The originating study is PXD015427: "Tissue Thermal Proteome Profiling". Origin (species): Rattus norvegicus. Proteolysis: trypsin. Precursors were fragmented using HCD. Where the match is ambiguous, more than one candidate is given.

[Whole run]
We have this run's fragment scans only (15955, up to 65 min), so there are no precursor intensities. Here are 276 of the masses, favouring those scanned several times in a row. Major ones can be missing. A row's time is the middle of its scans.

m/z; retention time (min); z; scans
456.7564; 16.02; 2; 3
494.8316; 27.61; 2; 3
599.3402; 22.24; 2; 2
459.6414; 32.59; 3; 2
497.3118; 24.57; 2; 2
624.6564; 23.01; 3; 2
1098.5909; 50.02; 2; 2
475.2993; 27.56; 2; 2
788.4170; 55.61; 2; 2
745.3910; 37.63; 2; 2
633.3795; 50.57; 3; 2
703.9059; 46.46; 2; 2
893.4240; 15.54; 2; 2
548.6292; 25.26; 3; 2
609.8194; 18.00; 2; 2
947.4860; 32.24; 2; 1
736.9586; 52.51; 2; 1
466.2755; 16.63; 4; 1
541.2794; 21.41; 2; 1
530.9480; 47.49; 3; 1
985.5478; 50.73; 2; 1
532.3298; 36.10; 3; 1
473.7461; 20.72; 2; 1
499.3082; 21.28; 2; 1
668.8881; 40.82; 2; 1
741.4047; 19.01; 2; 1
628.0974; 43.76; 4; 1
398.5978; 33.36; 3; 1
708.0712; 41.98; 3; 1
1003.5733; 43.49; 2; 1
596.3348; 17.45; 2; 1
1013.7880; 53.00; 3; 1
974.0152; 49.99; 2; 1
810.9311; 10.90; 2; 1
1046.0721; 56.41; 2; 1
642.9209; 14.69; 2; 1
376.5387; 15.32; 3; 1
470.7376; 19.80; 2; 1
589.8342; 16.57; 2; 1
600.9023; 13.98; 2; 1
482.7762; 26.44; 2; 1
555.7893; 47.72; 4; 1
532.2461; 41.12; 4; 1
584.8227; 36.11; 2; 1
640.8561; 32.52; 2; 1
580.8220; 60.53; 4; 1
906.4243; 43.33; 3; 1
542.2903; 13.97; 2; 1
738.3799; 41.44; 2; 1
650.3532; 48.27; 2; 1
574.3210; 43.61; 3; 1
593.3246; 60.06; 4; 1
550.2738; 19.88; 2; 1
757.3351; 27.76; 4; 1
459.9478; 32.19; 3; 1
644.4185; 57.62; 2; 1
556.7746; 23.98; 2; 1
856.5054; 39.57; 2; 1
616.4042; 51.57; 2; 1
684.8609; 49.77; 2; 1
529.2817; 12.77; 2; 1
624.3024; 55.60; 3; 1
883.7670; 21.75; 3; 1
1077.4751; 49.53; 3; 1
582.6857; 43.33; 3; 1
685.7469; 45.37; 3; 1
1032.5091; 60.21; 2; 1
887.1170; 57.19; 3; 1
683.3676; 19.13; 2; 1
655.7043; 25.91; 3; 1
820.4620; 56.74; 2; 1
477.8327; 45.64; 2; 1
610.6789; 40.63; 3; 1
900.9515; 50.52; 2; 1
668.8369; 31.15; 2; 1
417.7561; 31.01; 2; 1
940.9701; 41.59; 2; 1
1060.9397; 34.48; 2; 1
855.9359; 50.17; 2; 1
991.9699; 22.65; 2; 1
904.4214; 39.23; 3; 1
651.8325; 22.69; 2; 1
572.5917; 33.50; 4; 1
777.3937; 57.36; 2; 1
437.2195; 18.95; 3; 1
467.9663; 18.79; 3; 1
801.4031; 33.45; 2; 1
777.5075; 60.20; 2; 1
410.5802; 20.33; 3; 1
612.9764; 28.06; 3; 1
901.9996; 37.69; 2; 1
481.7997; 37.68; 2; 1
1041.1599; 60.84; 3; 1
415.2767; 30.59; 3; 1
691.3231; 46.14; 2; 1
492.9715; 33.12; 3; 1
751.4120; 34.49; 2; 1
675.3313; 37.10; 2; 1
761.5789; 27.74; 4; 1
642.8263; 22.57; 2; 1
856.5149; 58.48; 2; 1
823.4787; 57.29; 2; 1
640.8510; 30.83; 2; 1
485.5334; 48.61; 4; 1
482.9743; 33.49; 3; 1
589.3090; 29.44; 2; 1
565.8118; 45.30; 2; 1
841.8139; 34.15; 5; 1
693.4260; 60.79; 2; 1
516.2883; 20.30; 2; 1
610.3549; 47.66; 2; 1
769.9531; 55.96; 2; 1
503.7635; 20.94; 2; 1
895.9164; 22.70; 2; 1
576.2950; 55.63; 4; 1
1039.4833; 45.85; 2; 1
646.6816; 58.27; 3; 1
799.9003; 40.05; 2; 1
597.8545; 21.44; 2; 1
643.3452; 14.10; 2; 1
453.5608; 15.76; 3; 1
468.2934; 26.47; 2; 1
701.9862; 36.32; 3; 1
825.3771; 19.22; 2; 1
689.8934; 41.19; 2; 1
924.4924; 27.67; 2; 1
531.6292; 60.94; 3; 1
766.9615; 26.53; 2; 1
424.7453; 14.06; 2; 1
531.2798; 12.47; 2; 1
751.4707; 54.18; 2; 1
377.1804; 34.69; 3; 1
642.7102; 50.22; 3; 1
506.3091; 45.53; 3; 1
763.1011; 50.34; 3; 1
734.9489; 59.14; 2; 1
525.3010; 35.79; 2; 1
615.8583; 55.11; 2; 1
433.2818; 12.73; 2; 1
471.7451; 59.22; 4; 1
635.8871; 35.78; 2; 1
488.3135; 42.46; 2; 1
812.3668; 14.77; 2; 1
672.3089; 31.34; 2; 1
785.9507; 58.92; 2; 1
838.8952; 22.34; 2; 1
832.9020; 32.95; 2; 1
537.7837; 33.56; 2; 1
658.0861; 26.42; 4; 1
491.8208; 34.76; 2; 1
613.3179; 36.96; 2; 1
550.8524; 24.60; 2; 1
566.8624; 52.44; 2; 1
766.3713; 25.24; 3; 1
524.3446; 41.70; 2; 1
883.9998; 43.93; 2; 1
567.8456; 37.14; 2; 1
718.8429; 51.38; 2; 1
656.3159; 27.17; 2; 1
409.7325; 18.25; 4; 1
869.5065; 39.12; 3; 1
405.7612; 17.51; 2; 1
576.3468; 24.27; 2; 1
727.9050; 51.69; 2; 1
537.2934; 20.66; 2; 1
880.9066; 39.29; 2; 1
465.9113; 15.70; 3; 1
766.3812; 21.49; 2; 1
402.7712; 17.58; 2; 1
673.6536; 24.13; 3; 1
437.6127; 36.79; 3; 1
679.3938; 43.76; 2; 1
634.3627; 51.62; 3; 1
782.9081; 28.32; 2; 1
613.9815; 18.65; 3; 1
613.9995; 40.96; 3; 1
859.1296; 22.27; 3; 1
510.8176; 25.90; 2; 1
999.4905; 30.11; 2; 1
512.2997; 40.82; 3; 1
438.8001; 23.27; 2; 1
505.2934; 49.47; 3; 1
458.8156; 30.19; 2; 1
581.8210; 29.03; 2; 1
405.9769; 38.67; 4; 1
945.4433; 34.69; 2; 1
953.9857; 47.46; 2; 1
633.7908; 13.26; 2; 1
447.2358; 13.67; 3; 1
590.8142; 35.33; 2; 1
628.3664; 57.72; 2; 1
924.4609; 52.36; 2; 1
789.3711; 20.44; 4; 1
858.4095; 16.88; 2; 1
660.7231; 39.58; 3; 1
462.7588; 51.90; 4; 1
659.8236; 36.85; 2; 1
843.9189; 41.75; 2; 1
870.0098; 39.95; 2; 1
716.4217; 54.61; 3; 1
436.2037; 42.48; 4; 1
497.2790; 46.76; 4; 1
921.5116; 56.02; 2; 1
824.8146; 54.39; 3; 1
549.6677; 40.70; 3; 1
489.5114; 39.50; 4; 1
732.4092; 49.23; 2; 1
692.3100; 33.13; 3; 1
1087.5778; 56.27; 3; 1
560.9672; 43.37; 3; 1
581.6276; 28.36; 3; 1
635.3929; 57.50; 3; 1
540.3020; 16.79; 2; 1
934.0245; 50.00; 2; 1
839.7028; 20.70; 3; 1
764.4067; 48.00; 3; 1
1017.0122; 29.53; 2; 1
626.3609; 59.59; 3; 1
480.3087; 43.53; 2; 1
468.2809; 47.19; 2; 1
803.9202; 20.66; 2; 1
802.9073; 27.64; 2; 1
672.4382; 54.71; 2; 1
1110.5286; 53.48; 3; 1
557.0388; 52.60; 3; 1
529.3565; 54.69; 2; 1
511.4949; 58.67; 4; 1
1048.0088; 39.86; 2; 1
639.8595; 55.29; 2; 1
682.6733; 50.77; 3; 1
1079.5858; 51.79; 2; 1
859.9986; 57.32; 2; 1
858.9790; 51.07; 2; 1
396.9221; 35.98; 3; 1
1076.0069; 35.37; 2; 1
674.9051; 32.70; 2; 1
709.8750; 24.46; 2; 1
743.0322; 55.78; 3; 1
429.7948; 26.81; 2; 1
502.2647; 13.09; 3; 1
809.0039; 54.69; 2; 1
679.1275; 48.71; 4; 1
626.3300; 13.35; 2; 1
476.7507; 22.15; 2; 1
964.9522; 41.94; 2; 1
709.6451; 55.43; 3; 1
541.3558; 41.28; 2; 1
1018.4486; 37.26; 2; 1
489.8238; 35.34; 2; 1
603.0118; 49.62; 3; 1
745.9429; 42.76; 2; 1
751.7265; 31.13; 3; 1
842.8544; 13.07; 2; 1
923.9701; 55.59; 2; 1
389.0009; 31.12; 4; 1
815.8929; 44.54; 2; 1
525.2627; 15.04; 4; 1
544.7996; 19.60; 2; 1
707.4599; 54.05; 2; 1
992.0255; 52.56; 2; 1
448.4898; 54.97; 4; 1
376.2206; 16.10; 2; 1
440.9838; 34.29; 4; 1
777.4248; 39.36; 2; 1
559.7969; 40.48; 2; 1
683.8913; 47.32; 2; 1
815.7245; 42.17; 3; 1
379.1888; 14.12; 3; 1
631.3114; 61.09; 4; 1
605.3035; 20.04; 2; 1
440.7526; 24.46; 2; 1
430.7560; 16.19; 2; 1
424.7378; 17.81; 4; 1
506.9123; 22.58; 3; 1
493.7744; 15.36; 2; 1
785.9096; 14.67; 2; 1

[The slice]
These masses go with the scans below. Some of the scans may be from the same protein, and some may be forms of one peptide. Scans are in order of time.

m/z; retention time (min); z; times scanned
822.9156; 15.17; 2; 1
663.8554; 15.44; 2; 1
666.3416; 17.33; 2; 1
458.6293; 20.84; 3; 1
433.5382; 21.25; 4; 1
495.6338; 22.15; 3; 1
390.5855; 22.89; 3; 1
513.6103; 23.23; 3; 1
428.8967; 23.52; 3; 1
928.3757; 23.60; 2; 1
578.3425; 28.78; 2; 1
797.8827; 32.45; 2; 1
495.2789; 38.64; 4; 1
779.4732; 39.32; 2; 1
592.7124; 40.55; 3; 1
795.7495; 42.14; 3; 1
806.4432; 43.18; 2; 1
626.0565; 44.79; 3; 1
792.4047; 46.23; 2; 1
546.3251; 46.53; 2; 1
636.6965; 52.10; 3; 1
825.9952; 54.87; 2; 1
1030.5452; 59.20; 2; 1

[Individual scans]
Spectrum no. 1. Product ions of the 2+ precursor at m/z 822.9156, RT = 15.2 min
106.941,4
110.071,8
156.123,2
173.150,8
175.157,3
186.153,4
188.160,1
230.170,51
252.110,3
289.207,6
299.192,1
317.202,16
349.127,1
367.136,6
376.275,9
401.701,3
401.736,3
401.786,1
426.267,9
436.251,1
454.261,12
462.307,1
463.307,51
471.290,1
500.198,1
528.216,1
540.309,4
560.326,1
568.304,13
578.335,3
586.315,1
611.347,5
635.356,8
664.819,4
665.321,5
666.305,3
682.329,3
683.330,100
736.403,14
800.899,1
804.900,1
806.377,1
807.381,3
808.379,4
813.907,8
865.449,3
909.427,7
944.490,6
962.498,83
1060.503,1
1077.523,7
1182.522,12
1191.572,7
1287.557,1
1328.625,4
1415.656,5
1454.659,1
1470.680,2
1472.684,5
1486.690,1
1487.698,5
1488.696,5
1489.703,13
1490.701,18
ID: (+229.16)-SHNDPETGDSK(+229.16) (almost certain, 99%)
Source protein: Lipopolysaccharide-responsive and beige-like anchor protein (Lrba, A0A0G2JYR4)
Fragment matches:
b4	683.33
y7	962.50
y2	463.31
tag ion	230.17
b1	317.20
y5	736.40
b3	568.30
b9	1182.52
b2	454.26
y1	376.28
a2	426.27
prec-H2O++	813.91
y4	635.36
Imm-H	110.07
y8	1077.52
y9	1191.57
b6	909.43
a1	289.21
y7-H2O	944.49
int(HND)	367.14
b4-H2O	665.32
a3	540.31
y10++	664.82
y10	1328.63
int(HN)	252.11
b4-NH3	666.31
y3	578.34
y6	865.45
y3-H2O	560.33
b2-H2O	436.25
y8-NH3	1060.50
int(PETGD)	500.20

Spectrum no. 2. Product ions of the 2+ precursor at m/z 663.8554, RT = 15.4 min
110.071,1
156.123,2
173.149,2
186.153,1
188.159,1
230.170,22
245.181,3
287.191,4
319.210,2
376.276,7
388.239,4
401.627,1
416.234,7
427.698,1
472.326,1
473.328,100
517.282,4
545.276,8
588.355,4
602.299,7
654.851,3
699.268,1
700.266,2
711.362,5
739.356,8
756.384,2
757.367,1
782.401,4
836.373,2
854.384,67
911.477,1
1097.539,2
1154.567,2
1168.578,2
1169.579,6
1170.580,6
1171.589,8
ID: (+229.16)-GEEGHDPK(+229.16) (almost certain, 99%)
Source protein: Heterogeneous nuclear ribonucleoprotein A3 (Hnrnpa3, Q6URK4)
Fragment matches:
y2	473.33
b6	854.38
tag ion	230.17
b3	545.28
b5	739.36
b4	602.30
b2	416.23
y1	376.28
a5	711.36
a3	517.28
y3	588.36
a2	388.24
b1	287.19
prec-H2O++	654.85
b6-H2O	836.37
y6	911.48
b6++	427.70
Imm-H	110.07

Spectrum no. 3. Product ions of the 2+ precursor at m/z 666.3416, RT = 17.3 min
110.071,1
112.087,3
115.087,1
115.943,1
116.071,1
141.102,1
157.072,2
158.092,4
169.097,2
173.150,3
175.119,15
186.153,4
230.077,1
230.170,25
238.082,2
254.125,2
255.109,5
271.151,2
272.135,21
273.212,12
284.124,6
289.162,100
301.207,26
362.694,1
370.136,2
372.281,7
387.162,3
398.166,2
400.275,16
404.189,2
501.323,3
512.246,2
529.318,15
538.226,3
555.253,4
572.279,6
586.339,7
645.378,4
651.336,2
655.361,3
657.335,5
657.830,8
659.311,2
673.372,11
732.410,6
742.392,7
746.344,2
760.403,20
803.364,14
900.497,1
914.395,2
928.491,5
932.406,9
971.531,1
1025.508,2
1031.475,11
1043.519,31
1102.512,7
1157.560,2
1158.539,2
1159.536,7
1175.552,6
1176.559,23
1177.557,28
ID: (+229.16)-AVEGSSPADNR (almost certain, 99%)
Source protein: Phosphatidylinositol-3,5-bisphosphate 3-phosphatase MTMR6 (Mtmr6, A0A0G2JXT6)
Fragment matches:
y2	289.16
b9	1043.52
b1	301.21
tag ion	230.17
y2-NH3	272.14
b6	760.40
b2	400.28
y1	175.12
b3	529.32
y8	803.36
a1	273.21
y10	1031.48
b5	673.37
y9	932.41
prec-NH3++	657.83
b4	586.34
b6-H2O	742.39
a2	372.28
a6	732.41
y5	572.28
int(PAD)	284.12
b8	928.49
prec-H2O++	657.34
y1-NH3	158.09
a5	645.38
y5-NH3	555.25
a3	501.32
Imm-R-NH3	112.09
b5-H2O	655.36
y3-NH3	387.16
b10	1157.56
y6	659.31
y9-H2O	914.40
b9-H2O	1025.51
int(PADN)	398.17
y7	746.34
int(PA)	169.10
y2-H2O	271.15
y3	404.19
a8	900.50
int(DN)	230.08
int(PA-CO)	141.10

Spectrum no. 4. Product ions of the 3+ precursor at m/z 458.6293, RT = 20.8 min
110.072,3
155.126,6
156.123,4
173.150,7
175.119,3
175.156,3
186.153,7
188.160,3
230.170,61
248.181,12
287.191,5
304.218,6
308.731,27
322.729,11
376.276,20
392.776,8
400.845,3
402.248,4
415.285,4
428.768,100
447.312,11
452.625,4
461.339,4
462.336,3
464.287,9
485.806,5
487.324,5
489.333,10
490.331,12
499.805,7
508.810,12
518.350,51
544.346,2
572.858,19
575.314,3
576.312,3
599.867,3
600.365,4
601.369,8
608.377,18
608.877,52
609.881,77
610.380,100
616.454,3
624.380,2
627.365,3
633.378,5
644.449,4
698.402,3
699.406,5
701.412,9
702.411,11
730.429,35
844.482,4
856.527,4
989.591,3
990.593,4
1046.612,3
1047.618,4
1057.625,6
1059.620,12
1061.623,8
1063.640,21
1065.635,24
ID: (+229.16)-GK(+229.16)PDAAK(+229.16) (almost certain, 99%)
Source protein: High mobility group protein B1 (Hmgb1, P63159)
Fragment matches:
b4++	428.77
tag ion	230.17
y3	518.35
y5	730.43
y1	376.28
b2++	322.73
y2	447.31
b5++	464.29
b6++	499.81
b1	287.19
y4	633.38
prec-H2O+++	452.63
b4	856.53
b2	644.45
a2	616.45
y6++	544.35

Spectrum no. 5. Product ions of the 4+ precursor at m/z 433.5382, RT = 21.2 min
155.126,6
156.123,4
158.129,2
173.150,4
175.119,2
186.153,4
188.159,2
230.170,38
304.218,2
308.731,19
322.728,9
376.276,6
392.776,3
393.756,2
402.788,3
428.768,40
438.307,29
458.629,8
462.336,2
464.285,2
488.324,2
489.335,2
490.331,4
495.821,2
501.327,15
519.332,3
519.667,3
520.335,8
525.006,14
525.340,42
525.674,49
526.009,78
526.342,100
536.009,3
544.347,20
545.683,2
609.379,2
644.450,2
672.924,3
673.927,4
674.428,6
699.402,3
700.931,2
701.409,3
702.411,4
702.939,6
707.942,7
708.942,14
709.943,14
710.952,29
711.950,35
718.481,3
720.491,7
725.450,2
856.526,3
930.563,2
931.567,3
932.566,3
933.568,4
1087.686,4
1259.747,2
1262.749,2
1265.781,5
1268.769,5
Against scan 4, this peptide measures about 357.26 Da heavier. The peaks in common include scan 4's b2, b2++, b4, b4++, b5++ and y1. Moved by the same mass: that scan's y5 to 1087.69 (y6 here).
ID: (+229.16)-GK(+229.16)PDAAK(+229.16)K(+229.16) (almost certain, 99%)
Source protein: High mobility group protein B1 (Hmgb1, P63159)
Fragment matches:
b4++	428.77
tag ion	230.17
y4++	438.31
y6++	544.35
b2++	322.73
y1	376.28
y6	1087.69
b4	856.53
y3++	402.79
b5++	464.29
y5++	495.82
b2	644.45

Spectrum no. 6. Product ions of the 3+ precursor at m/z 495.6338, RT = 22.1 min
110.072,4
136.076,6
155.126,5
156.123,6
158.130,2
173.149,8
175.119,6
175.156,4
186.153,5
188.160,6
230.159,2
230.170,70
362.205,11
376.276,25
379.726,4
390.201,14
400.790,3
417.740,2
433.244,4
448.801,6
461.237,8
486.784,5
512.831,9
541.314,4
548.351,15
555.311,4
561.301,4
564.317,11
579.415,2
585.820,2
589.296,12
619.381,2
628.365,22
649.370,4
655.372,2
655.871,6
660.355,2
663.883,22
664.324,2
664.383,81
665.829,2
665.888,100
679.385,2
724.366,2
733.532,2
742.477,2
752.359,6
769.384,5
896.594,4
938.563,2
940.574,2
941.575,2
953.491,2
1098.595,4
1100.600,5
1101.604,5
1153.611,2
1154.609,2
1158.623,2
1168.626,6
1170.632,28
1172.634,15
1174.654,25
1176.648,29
ID: unidentified

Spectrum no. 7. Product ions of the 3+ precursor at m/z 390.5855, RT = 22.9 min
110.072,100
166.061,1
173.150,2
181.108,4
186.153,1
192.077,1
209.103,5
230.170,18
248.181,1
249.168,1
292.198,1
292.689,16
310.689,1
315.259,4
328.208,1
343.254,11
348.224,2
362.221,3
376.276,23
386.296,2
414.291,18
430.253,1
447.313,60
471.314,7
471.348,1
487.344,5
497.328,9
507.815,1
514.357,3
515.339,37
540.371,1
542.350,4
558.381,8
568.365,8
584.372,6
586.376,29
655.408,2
ID: (+229.16)-LATAHAK(+229.16) (almost certain, 99%)
Source protein: DNA replication licensing factor MCM3 (Mcm3, D3ZFP4)
Fragment matches:
Imm-H	110.07
y2	447.31
b3	515.34
b4	586.38
y1	376.28
b2	414.29
tag ion	230.17
y3++	292.69
b1	343.25
b3-H2O	497.33
a4	558.38
b4-H2O	568.37
y3	584.37
int(AH)	209.10
a3	487.34
a1	315.26
int(AH-CO)	181.11
b5++	362.22
a2	386.30
y4	655.41
y4++	328.21

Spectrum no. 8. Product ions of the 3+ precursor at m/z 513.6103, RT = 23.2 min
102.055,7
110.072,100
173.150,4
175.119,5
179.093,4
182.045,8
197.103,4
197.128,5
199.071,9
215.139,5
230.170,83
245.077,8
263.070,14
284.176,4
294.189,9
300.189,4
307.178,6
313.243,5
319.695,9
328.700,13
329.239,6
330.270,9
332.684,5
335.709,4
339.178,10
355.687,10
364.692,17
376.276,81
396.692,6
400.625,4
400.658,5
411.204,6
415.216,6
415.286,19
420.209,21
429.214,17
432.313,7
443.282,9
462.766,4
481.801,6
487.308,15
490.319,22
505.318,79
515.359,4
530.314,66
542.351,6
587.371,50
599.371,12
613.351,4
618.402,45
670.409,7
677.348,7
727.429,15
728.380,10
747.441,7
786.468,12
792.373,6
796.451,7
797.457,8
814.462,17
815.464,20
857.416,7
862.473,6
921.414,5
ID: K(+229.16)GDM(+15.99)DELEK(+229.16) (highly likely, 90%)
Source protein: Structural maintenance of chromosomes protein 1A (Smc1a, Q9Z1M9)
Fragment matches:
tag ion	230.17
y1	376.28
y2	505.32
b3	530.31
y3	618.40
b2	415.29
y2-H2O	487.31
b5-CH4SO	728.38
b4++	339.18
a1	330.27
Imm-E	102.06
b4	677.35
y4	747.44
b6-CH4SO	857.42
y5	862.47
b5	792.37
b5++	396.69
b6	921.41
b4-CH4SO	613.35

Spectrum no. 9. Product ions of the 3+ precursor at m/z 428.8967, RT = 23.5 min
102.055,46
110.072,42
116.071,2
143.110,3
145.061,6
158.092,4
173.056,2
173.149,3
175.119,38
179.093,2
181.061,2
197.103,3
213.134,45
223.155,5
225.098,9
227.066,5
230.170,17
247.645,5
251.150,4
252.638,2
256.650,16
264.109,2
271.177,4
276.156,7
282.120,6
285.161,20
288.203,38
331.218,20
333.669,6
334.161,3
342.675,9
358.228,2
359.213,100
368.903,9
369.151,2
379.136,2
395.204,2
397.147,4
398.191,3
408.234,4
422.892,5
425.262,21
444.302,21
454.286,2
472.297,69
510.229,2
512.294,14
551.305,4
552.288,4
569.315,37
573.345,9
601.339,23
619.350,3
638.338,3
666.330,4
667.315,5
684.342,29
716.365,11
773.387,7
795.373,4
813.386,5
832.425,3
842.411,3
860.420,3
ID: (+229.16)-ELEN(+0.98)GSHIR (almost certain, 99%)
Source protein: DNA replication licensing factor MCM3 (Mcm3, D3ZFP4)
Fragment matches:
b1	359.21
b2	472.30
Imm-E	102.06
y3++	213.13
Imm-H	110.07
y1	175.12
y2	288.20
y5	569.32
y6	684.34
b3	601.34
y3	425.26
a2	444.30
a1	331.22
y5++	285.16
tag ion	230.17
y4++	256.65
y4	512.29
b4	716.37
int(SH)	225.10
y6++	342.68
a3	573.35
b5	773.39
y5-H2O++	276.16
int(GSH)	282.12
int(GS)	145.06
y6-H2O++	333.67
y6-NH3	667.32
prec-H2O+++	422.89
y4-H2O++	247.65
y7	813.39
int(HI-CO)	223.16
y3-NH3	408.23
y1-NH3	158.09
int(HI)	251.15
int(N(+0.98)GSH)	397.15
y5-NH3	552.29
y6-H2O	666.33
y5-H2O	551.31
y2-NH3	271.18
y7-H2O	795.37
y7-H2O++	398.19
b6	860.42
y6-NH3++	334.16
a6	832.43
int(SH-CO)	197.10
b6-H2O	842.41
b2-H2O	454.29
int(GSH-H2O)	264.11
int(N(+0.98)G)	173.06
int(GSHI)	395.20

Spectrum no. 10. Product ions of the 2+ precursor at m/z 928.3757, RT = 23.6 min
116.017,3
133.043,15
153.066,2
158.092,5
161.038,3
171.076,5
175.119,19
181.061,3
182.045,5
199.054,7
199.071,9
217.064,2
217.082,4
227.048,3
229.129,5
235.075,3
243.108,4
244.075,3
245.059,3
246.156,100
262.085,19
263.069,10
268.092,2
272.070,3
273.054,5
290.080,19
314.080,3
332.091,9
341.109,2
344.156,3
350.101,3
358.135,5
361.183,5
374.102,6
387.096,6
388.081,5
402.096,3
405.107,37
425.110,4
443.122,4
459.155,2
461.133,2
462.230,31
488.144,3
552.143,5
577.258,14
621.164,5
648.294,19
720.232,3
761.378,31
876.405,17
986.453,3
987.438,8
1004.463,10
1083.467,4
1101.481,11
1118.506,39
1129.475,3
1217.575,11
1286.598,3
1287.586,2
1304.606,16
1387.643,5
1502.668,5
ID: C(+57.02)EDM(+15.99)SVNQDLADTDAR (almost certain, 99%)
Source protein: Annexin A1 (Anxa1, P07150)
Fragment matches:
y2	246.16
y10	1118.51
b3	405.11
y4	462.23
y7	761.38
y1	175.12
a2	262.09
y6	648.29
b2	290.08
y8	876.41
y12	1304.61
a1	133.04
y5	577.26
y11	1217.58
y10-NH3	1101.48
y9	1004.46
int(DM(+15.99))	263.07
int(DT-H2O)	199.07
int(DM(+15.99)S-H2O)	332.09
y9-NH3	987.44
b3-H2O	387.10
b4	552.14
y14-CH4SO	1502.67
b5-H2O	621.16
int(NQD)	358.14
y3	361.18
y1-NH3	158.09
y13-CH4SO	1387.64
y2-NH3	229.13
int(NQ)	243.11
int(DT)	217.08
int(M(+15.99)S)	235.08
int(DM(+15.99)S)	350.10
b2-H2O	272.07
y12-H2O	1286.60
y9-H2O	986.45
b6-H2O	720.23
b4-CH4SO	488.14
y3-NH3	344.16
int(M(+15.99)S-H2O)	217.06
y12-NH3	1287.59

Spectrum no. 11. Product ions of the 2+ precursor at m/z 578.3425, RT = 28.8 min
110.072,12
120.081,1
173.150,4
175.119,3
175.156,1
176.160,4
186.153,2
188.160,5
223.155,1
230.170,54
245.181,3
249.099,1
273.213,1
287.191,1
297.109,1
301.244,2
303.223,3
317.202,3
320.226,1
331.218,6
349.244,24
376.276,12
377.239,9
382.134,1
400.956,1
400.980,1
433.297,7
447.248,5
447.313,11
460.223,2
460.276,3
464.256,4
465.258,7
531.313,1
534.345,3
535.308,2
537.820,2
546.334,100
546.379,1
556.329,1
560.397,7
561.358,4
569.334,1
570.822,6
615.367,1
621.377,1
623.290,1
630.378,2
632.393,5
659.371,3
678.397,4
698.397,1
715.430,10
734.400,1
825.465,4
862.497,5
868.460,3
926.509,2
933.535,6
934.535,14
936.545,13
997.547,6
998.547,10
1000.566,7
ID: unknown

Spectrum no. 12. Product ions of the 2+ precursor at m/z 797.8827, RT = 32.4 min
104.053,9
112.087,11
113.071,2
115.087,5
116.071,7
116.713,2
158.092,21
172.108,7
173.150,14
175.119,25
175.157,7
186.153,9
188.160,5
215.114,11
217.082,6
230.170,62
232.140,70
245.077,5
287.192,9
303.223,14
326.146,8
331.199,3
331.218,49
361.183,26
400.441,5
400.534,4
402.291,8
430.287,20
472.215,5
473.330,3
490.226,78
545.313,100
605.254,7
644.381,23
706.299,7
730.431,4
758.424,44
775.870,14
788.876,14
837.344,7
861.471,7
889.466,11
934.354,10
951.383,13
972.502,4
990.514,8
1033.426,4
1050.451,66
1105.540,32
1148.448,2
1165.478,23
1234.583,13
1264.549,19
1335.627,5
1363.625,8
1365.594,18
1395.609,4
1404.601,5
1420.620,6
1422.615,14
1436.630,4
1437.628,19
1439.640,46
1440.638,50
ID: (+229.16)-TVDVNMTDEEGR (almost certain, 99%)
Source protein: Acyl-CoA-binding domain-containing protein 6 (Acbd6, Q5RJK8)
Fragment matches:
b3	545.31
y4	490.23
y2	232.14
y9	1050.45
tag ion	230.17
b1	331.22
b5	758.42
b8	1105.54
y3	361.18
y1	175.12
b4	644.38
y10	1165.48
y1-NH3	158.09
b2	430.29
y11	1264.55
prec-H2O++	788.88
a1	303.22
y8	951.38
b9	1234.58
Imm-R-NH3	112.09
b6	889.47
y2-NH3	215.11
y8-NH3	934.35
Imm-M	104.05
b7	990.51
a2	402.29
b10	1363.63
y7	837.34
a6	861.47
y6	706.30
y5	605.25
int(TD)	217.08
y4-H2O	472.22
int(DE)	245.08
a10	1335.63
a5	730.43
y9-NH3	1033.43
b7-H2O	972.50
y10-NH3	1148.45

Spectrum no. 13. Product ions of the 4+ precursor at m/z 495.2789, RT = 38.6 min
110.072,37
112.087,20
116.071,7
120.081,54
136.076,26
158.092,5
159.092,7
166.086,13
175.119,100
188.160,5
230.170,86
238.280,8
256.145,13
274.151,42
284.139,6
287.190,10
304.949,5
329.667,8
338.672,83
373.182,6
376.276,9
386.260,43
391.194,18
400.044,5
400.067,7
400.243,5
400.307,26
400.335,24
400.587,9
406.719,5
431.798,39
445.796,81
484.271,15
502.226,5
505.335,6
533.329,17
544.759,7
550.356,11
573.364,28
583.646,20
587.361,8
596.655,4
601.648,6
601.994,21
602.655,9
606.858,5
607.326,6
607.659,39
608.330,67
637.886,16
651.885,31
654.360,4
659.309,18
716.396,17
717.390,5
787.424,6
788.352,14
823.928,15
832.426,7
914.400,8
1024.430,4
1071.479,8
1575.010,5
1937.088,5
ID: (+229.16)-GVFK(+229.16)PWEERTDR (almost certain, 99%)
Source protein: PITH domain-containing protein 1 (Pithd1, A0A8I6AJ04)
Fragment matches:
y1	175.12
tag ion	230.17
y5++	338.67
b4++	445.80
Imm-F	120.08
b2	386.26
y4++	274.15
b7++	651.89
b11+++	601.99
Imm-R-NH3	112.09
y3	391.19
y5-NH3	659.31
b3	533.33
y6-NH3	788.35
int(PW-CO)	256.15
b1	287.19
y5-H2O++	329.67
y8-NH3	1071.48
b6++	587.36
Imm-W	159.09
y8++	544.76
a3	505.34
y3-H2O	373.18
int(PW)	284.14
y1-NH3	158.09
int(ERTD)	502.23

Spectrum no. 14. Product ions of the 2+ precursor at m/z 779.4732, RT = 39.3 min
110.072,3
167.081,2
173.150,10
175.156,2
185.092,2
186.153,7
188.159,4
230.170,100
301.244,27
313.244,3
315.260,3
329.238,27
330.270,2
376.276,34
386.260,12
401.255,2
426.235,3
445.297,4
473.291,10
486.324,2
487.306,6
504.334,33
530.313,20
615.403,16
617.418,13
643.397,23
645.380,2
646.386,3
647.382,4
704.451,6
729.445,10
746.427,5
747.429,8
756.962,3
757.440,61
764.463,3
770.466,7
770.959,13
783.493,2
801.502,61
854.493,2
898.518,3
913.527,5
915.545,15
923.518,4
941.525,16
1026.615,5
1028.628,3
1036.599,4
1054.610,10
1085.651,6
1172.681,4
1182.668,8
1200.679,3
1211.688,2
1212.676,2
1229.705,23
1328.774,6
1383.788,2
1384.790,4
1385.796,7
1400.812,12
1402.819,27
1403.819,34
ID: (+229.16)-VGSGLNPSIQK(+229.16) (almost certain, 99%)
Source protein: Serine/threonine-protein phosphatase (Ppp1cc, A0A0G2JVK2)
Fragment matches:
tag ion	230.17
y5	801.50
b6	757.44
y1	376.28
y2	504.33
b1	329.24
a1	301.24
y10	1229.71
b5	643.40
b4	530.31
a5	615.40
b8	941.53
y6	915.55
y3	617.42
prec-NH3++	770.96
b2	386.26
b3	473.29
b9	1054.61
a6	729.45
b10	1182.67
prec-H2O++	770.47
y8	1085.65
y4	704.45
y2-NH3	487.31
a9	1026.62
a8	913.53
y9	1172.68
b9-H2O	1036.60
a3	445.30
b8-H2O	923.52
y6-NH3	898.52
y7	1028.63
int(PSIQ)	426.24
y5++	401.26
y2-H2O	486.32
b7	854.49
y5-H2O	783.49
y10-NH3	1212.68
int(PS-H2O)	167.08
y10-H2O	1211.69
int(PS)	185.09

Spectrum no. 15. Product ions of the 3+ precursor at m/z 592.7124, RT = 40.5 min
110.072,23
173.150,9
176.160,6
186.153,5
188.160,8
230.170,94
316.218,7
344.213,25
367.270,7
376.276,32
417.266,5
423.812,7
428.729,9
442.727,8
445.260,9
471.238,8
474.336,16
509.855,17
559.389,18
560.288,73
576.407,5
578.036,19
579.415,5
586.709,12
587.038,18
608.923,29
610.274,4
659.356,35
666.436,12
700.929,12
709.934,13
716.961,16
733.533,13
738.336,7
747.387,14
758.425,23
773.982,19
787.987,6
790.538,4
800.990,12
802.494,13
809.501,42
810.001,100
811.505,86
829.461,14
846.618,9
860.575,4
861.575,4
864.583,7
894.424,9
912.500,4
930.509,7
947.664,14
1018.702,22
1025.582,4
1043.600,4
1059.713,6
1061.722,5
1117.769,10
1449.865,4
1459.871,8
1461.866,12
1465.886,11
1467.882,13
ID: (+229.16)-NTDVVATLK(+229.16)K(+229.16) (almost certain, 99%)
Source protein: Hepatoma-derived growth factor-related protein 2 (Hdgfl2, Q925G1)
Fragment matches:
tag ion	230.17
b3	560.29
b4	659.36
y1	376.28
y7++	608.92
b1	344.21
b5	758.43
y5	1018.70
y6++	559.39
prec-NH3+++	587.04
y5++	509.86
y4++	474.34
y9++	716.96
y4	947.66
b6	829.46
y2	733.53
y8++	666.44
b9++	700.93
prec-H2O+++	586.71
y6	1117.77
y3	846.62
b2	445.26
y3++	423.81
b7	930.51
a1	316.22
y2++	367.27
a2	417.27
b8	1043.60
b8-H2O	1025.58
b7-H2O	912.50

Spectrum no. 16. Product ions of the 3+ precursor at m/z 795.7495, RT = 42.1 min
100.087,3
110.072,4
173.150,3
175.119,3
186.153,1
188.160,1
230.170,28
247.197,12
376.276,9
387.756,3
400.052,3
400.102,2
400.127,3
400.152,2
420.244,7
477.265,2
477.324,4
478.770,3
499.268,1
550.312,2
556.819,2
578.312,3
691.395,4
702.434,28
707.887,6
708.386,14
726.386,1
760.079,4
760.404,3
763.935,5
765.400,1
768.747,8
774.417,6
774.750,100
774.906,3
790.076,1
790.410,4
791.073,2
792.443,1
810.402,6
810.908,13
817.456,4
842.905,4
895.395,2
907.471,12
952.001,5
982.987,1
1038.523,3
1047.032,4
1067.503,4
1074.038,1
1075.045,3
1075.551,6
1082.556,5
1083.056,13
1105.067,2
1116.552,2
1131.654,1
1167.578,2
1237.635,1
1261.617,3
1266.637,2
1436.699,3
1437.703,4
ID: (+229.16)-W(+3.99)GTLTDC(+57.02)VVM(+15.99)RDPQTK(+229.16) (highly likely, 90%)
Source protein: Heterogeneous nuclear ribonucleoprotein A3 (Hnrnpa3, Q6URK4)
Fragment matches:
y4	702.43
tag ion	230.17
b6	907.47
y1	376.28
b1	420.24
prec-CH4SO+++	774.42
y2	477.32
b7	1067.50
b4	691.40
y5	817.46
b3	578.31
y6-NH3++	478.77
a3	550.31
b2	477.27
prec-NH3+++	790.08
b5	792.44

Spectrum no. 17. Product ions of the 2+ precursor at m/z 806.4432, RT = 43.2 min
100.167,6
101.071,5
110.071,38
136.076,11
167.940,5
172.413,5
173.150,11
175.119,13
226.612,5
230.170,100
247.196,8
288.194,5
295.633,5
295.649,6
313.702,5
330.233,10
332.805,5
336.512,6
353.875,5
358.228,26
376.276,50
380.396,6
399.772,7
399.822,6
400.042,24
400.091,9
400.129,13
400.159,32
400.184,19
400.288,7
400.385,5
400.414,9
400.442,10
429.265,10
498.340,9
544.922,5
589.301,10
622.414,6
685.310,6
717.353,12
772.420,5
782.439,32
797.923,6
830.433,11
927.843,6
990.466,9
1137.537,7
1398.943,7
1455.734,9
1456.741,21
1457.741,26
ID: (+229.16)-QAC(+57.02)QIC(+57.02)FVK(+229.16) (almost certain, 99%)
Source protein: Zinc finger CCCH type containing 7 A (Zc3h7a, D3ZP12)
Fragment matches:
tag ion	230.17
y1	376.28
y4	782.44
b1	358.23
b4	717.35
b5	830.43
b3	589.30
a1	330.23
b2	429.27
b6	990.47
b7	1137.54
y3	622.41
prec-NH3++	797.92
Imm-Q	101.07

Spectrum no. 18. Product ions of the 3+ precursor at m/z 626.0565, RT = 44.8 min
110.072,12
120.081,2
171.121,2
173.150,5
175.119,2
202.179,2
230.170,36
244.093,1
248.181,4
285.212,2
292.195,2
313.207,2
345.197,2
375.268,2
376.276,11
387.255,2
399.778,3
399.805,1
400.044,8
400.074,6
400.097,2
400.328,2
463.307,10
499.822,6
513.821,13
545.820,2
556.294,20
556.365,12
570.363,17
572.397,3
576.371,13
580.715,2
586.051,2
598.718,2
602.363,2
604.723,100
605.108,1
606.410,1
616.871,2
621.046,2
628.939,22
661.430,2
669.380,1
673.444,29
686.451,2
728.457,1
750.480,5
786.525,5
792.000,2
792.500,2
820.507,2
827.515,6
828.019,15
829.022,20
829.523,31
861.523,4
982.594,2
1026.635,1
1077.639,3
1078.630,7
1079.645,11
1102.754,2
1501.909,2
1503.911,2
ID: (+229.16)-M(+15.99)QDIK(+229.16)LPLSK(+229.16) (almost certain, 99%)
Source protein: Structural maintenance of chromosomes protein 1A (Smc1a, Q9Z1M9)
Fragment matches:
prec-CH4SO+++	604.72
tag ion	230.17
y4	673.44
y7++	628.94
b3-CH4SO	556.29
y1	376.28
y2	463.31
y5	786.53
y9++	750.48
y6++	572.40
b5++	545.82
b6++	602.36
y8++	686.45
b4-CH4SO	669.38
b5-CH4SO	1026.64

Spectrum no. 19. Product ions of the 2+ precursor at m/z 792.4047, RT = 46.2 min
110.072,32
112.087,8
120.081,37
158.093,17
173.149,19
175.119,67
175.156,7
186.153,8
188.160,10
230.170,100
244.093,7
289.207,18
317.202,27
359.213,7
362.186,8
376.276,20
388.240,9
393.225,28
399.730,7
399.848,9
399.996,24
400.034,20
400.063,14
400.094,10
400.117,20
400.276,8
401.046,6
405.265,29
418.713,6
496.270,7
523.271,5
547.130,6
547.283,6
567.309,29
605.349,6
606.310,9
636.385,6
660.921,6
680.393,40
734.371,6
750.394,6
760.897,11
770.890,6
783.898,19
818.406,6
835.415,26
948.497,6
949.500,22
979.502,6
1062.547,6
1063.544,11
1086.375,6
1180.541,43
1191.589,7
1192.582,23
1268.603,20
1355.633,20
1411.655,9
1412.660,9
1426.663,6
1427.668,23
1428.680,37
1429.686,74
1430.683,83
ID: (+229.16)-SAW(+31.99)QTLNEFAR (highly likely, 90%)
Source protein: SEC23-interacting protein (Sec23ip, A6IA18)
Fragment matches:
tag ion	230.17
y1	175.12
Imm-F	120.08
y3	393.23
b1	317.20
b5	835.42
prec-NH3++	783.90
a1	289.21
y1-NH3	158.09
b3	606.31
b2	388.24
Imm-R-NH3	112.09
b8	1191.59
b7	1062.55
b4	734.37
b6	948.50

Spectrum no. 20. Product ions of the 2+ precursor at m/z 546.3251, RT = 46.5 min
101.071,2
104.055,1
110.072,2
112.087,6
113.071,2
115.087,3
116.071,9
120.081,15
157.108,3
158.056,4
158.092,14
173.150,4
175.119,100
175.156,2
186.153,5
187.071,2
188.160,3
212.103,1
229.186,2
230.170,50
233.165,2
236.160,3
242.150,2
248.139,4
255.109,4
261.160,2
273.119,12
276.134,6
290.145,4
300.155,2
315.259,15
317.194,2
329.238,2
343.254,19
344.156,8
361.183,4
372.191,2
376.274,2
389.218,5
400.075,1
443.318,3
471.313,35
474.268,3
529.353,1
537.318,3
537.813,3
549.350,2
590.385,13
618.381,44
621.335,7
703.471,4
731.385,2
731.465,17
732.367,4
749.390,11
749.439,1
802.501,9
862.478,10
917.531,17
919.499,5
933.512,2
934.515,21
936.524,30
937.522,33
ID: (+229.16)-LQFIADR (almost certain, 99%)
Source protein: COP9 signalosome complex subunit 1 (Gps1, P97834)
Fragment matches:
y1	175.12
tag ion	230.17
b3	618.38
b2	471.31
b1	343.25
b4	731.47
b6	917.53
a1	315.26
Imm-F	120.08
y1-NH3	158.09
a3	590.39
y2-NH3	273.12
y6	749.39
b5	802.50
y3-NH3	344.16
y5	621.34
Imm-R-NH3	112.09
int(QF)	276.13
int(QFI)	389.22
y3	361.18
a4	703.47
y6-NH3	732.37
y2	290.15
int(QF-CO)	248.14
a2	443.32
y4	474.27
prec-H2O++	537.32
prec-NH3++	537.81
y1-H2O	157.11
int(FI-CO)	233.17
int(AD)	187.07
y6-H2O	731.39
int(FI)	261.16
Imm-Q	101.07
int(IAD)	300.16

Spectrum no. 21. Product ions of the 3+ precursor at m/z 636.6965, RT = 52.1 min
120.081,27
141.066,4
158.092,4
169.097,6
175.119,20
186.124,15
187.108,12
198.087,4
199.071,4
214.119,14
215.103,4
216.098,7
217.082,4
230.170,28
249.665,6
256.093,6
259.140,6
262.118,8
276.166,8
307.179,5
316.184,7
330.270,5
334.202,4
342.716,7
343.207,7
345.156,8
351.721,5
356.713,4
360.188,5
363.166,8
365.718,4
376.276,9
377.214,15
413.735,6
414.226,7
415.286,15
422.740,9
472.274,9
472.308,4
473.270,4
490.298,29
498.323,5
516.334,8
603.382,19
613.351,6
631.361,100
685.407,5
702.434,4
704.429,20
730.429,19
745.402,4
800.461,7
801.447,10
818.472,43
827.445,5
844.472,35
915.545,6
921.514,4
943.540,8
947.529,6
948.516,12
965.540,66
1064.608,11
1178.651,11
ID: K(+229.16)GTDVNVFNTILTTR (more likely than not, 80%); else (+229.16)-KGTDVNVFNTILTTR (less likely, 20%)
These differ only in where the modification sits.
Source protein: Annexin A1 (Anxa1, P07150)
Fragment matches (first sequence):
b4	631.36
y8	965.54
y7	818.47
b6	844.47
y4	490.30
tag ion	230.17
Imm-F	120.08
y6	704.43
y1	175.12
b5	730.43
y5	603.38
b2	415.29
int(VN-CO)	186.12
y3	377.21
int(VN)	214.12
y8-NH3	948.52
int(DV-CO)	187.11
y10	1178.65
y9	1064.61
y7-NH3	801.45
b7++	472.27
b6++	422.74
y2	276.17
b3	516.33
int(FNT-H2O)	345.16
b7	943.54
int(FN)	262.12
int(FNT)	363.17
b6-NH3++	414.23
b4++	316.18
y7-H2O	800.46
int(NT)	216.10
y2-NH3	259.14
y8-H2O	947.53
b3-H2O++	249.67
b6-H2O++	413.74
a7	915.55
b4-H2O	613.35
b4-H2O++	307.18
y3-NH3	360.19
b6-NH3	827.45
a1	330.27
b3-H2O	498.32
int(DV)	215.10
y1-NH3	158.09
b5-H2O++	356.71
a5	702.43
b5++	365.72
int(TD-H2O)	199.07
int(NT-H2O)	198.09
y4-NH3	473.27
int(TD)	217.08

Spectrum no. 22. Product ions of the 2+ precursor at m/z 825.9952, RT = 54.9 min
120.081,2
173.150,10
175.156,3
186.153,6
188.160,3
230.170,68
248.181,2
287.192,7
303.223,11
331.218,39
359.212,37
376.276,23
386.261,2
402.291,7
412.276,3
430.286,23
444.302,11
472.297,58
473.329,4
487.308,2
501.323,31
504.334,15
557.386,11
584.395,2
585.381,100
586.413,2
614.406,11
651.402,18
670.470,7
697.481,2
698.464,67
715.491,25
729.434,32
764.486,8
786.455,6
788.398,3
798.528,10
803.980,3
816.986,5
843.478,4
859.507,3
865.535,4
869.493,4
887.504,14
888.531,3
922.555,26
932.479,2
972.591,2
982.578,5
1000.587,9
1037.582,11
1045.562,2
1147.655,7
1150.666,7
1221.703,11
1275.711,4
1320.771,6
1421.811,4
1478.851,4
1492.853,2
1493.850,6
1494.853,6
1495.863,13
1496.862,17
ID: (+229.16)-TVALDGTLFQK(+229.16) (almost certain, 99%)
Source protein: Structural maintenance of chromosomes protein 1A (Smc1a, Q9Z1M9)
Fragment matches:
tag ion	230.17
b1	331.22
b5	729.43
b3	501.32
y6	922.56
y1	376.28
b2	430.29
y3	651.40
y2	504.33
b7	887.50
a1	303.22
y9	1221.70
y7	1037.58
b4	614.41
b8	1000.59
y4	764.49
a2	402.29
b9	1147.66
y8	1150.67
b6	786.46
y10	1320.77
prec-H2O++	816.99
b8-H2O	982.58
a3	473.33
b10	1275.71
y5	865.54
b7-H2O	869.49
a7	859.51
b2-H2O	412.28
a4	586.41
y2-NH3	487.31
Imm-F	120.08
a8	972.59

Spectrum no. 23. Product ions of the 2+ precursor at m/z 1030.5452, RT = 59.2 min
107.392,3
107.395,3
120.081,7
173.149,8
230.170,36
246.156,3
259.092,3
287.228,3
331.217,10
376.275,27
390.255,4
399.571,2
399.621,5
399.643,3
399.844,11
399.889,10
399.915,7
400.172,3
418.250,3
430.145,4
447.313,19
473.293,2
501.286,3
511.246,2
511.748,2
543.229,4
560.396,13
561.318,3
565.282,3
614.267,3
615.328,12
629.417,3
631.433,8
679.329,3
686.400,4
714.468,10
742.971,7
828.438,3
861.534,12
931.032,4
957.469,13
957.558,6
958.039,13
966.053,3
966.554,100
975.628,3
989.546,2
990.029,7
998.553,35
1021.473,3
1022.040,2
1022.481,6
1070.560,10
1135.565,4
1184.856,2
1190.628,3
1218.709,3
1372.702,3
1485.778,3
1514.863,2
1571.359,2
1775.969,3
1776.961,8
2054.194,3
ID: no confident match

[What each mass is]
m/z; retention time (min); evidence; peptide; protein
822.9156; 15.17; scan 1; (+229.16)-SHNDPETGDSK(+229.16); Lrba
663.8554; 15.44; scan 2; (+229.16)-GEEGHDPK(+229.16); Hnrnpa3
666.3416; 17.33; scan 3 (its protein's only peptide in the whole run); (+229.16)-AVEGSSPADNR; Mtmr6 (rests on one peptide)
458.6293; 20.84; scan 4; (+229.16)-GK(+229.16)PDAAK(+229.16); Hmgb1
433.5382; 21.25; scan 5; (+229.16)-GK(+229.16)PDAAK(+229.16)K(+229.16); Hmgb1
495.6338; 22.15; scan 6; unlabelled; -
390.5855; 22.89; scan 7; (+229.16)-LATAHAK(+229.16); Mcm3
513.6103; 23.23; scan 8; K(+229.16)GDM(+15.99)DELEK(+229.16); Smc1a
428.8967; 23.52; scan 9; (+229.16)-ELEN(+0.98)GSHIR; Mcm3
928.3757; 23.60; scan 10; C(+57.02)EDM(+15.99)SVNQDLADTDAR; Anxa1
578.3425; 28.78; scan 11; unlabelled; -
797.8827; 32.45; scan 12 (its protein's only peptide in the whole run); (+229.16)-TVDVNMTDEEGR; Acbd6 (rests on one peptide)
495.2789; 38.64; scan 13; (+229.16)-GVFK(+229.16)PWEERTDR; Pithd1
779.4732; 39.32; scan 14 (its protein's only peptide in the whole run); (+229.16)-VGSGLNPSIQK(+229.16); Ppp1cc (rests on one peptide)
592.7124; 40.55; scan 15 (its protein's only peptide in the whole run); (+229.16)-NTDVVATLK(+229.16)K(+229.16); Hdgfl2 (rests on one peptide)
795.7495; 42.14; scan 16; (+229.16)-W(+3.99)GTLTDC(+57.02)VVM(+15.99)RDPQTK(+229.16); Hnrnpa3
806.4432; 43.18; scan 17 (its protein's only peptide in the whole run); (+229.16)-QAC(+57.02)QIC(+57.02)FVK(+229.16); Zc3h7a (rests on one peptide)
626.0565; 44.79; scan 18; (+229.16)-M(+15.99)QDIK(+229.16)LPLSK(+229.16); Smc1a
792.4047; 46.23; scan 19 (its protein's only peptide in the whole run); (+229.16)-SAW(+31.99)QTLNEFAR; Sec23ip (rests on one peptide)
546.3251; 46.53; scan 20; (+229.16)-LQFIADR; Gps1
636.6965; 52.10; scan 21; K(+229.16)GTDVNVFNTILTTR (site uncertain); Anxa1
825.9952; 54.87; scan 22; (+229.16)-TVALDGTLFQK(+229.16); Smc1a
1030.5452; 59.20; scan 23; unlabelled; -

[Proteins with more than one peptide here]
- Scans 2 and 16: 2 peptides of Heterogeneous nuclear ribonucleoprotein A3 (Hnrnpa3, Q6URK4). These scans cover residues 22-29 and 58-73 of its 379 residues.
- Scans 4 and 5: 2 peptides of High mobility group protein B1 (Hmgb1, P63159). These scans cover residues 166-173 of its 215 residues.
- Scans 7 and 9: 2 peptides of DNA replication licensing factor MCM3 (Mcm3, D3ZFP4). These scans cover residues 328-336 and 624-630 of its 813 residues.
- Scans 8, 18 and 22: 3 peptides of Structural maintenance of chromosomes protein 1A (Smc1a, Q9Z1M9). These scans cover residues 330-338, 638-648 and 935-944 of its 1233 residues.
- Scans 10 and 21: 2 peptides of Annexin A1 (Anxa1, P07150). These scans cover residues 189-204 and 214-228 of its 346 residues.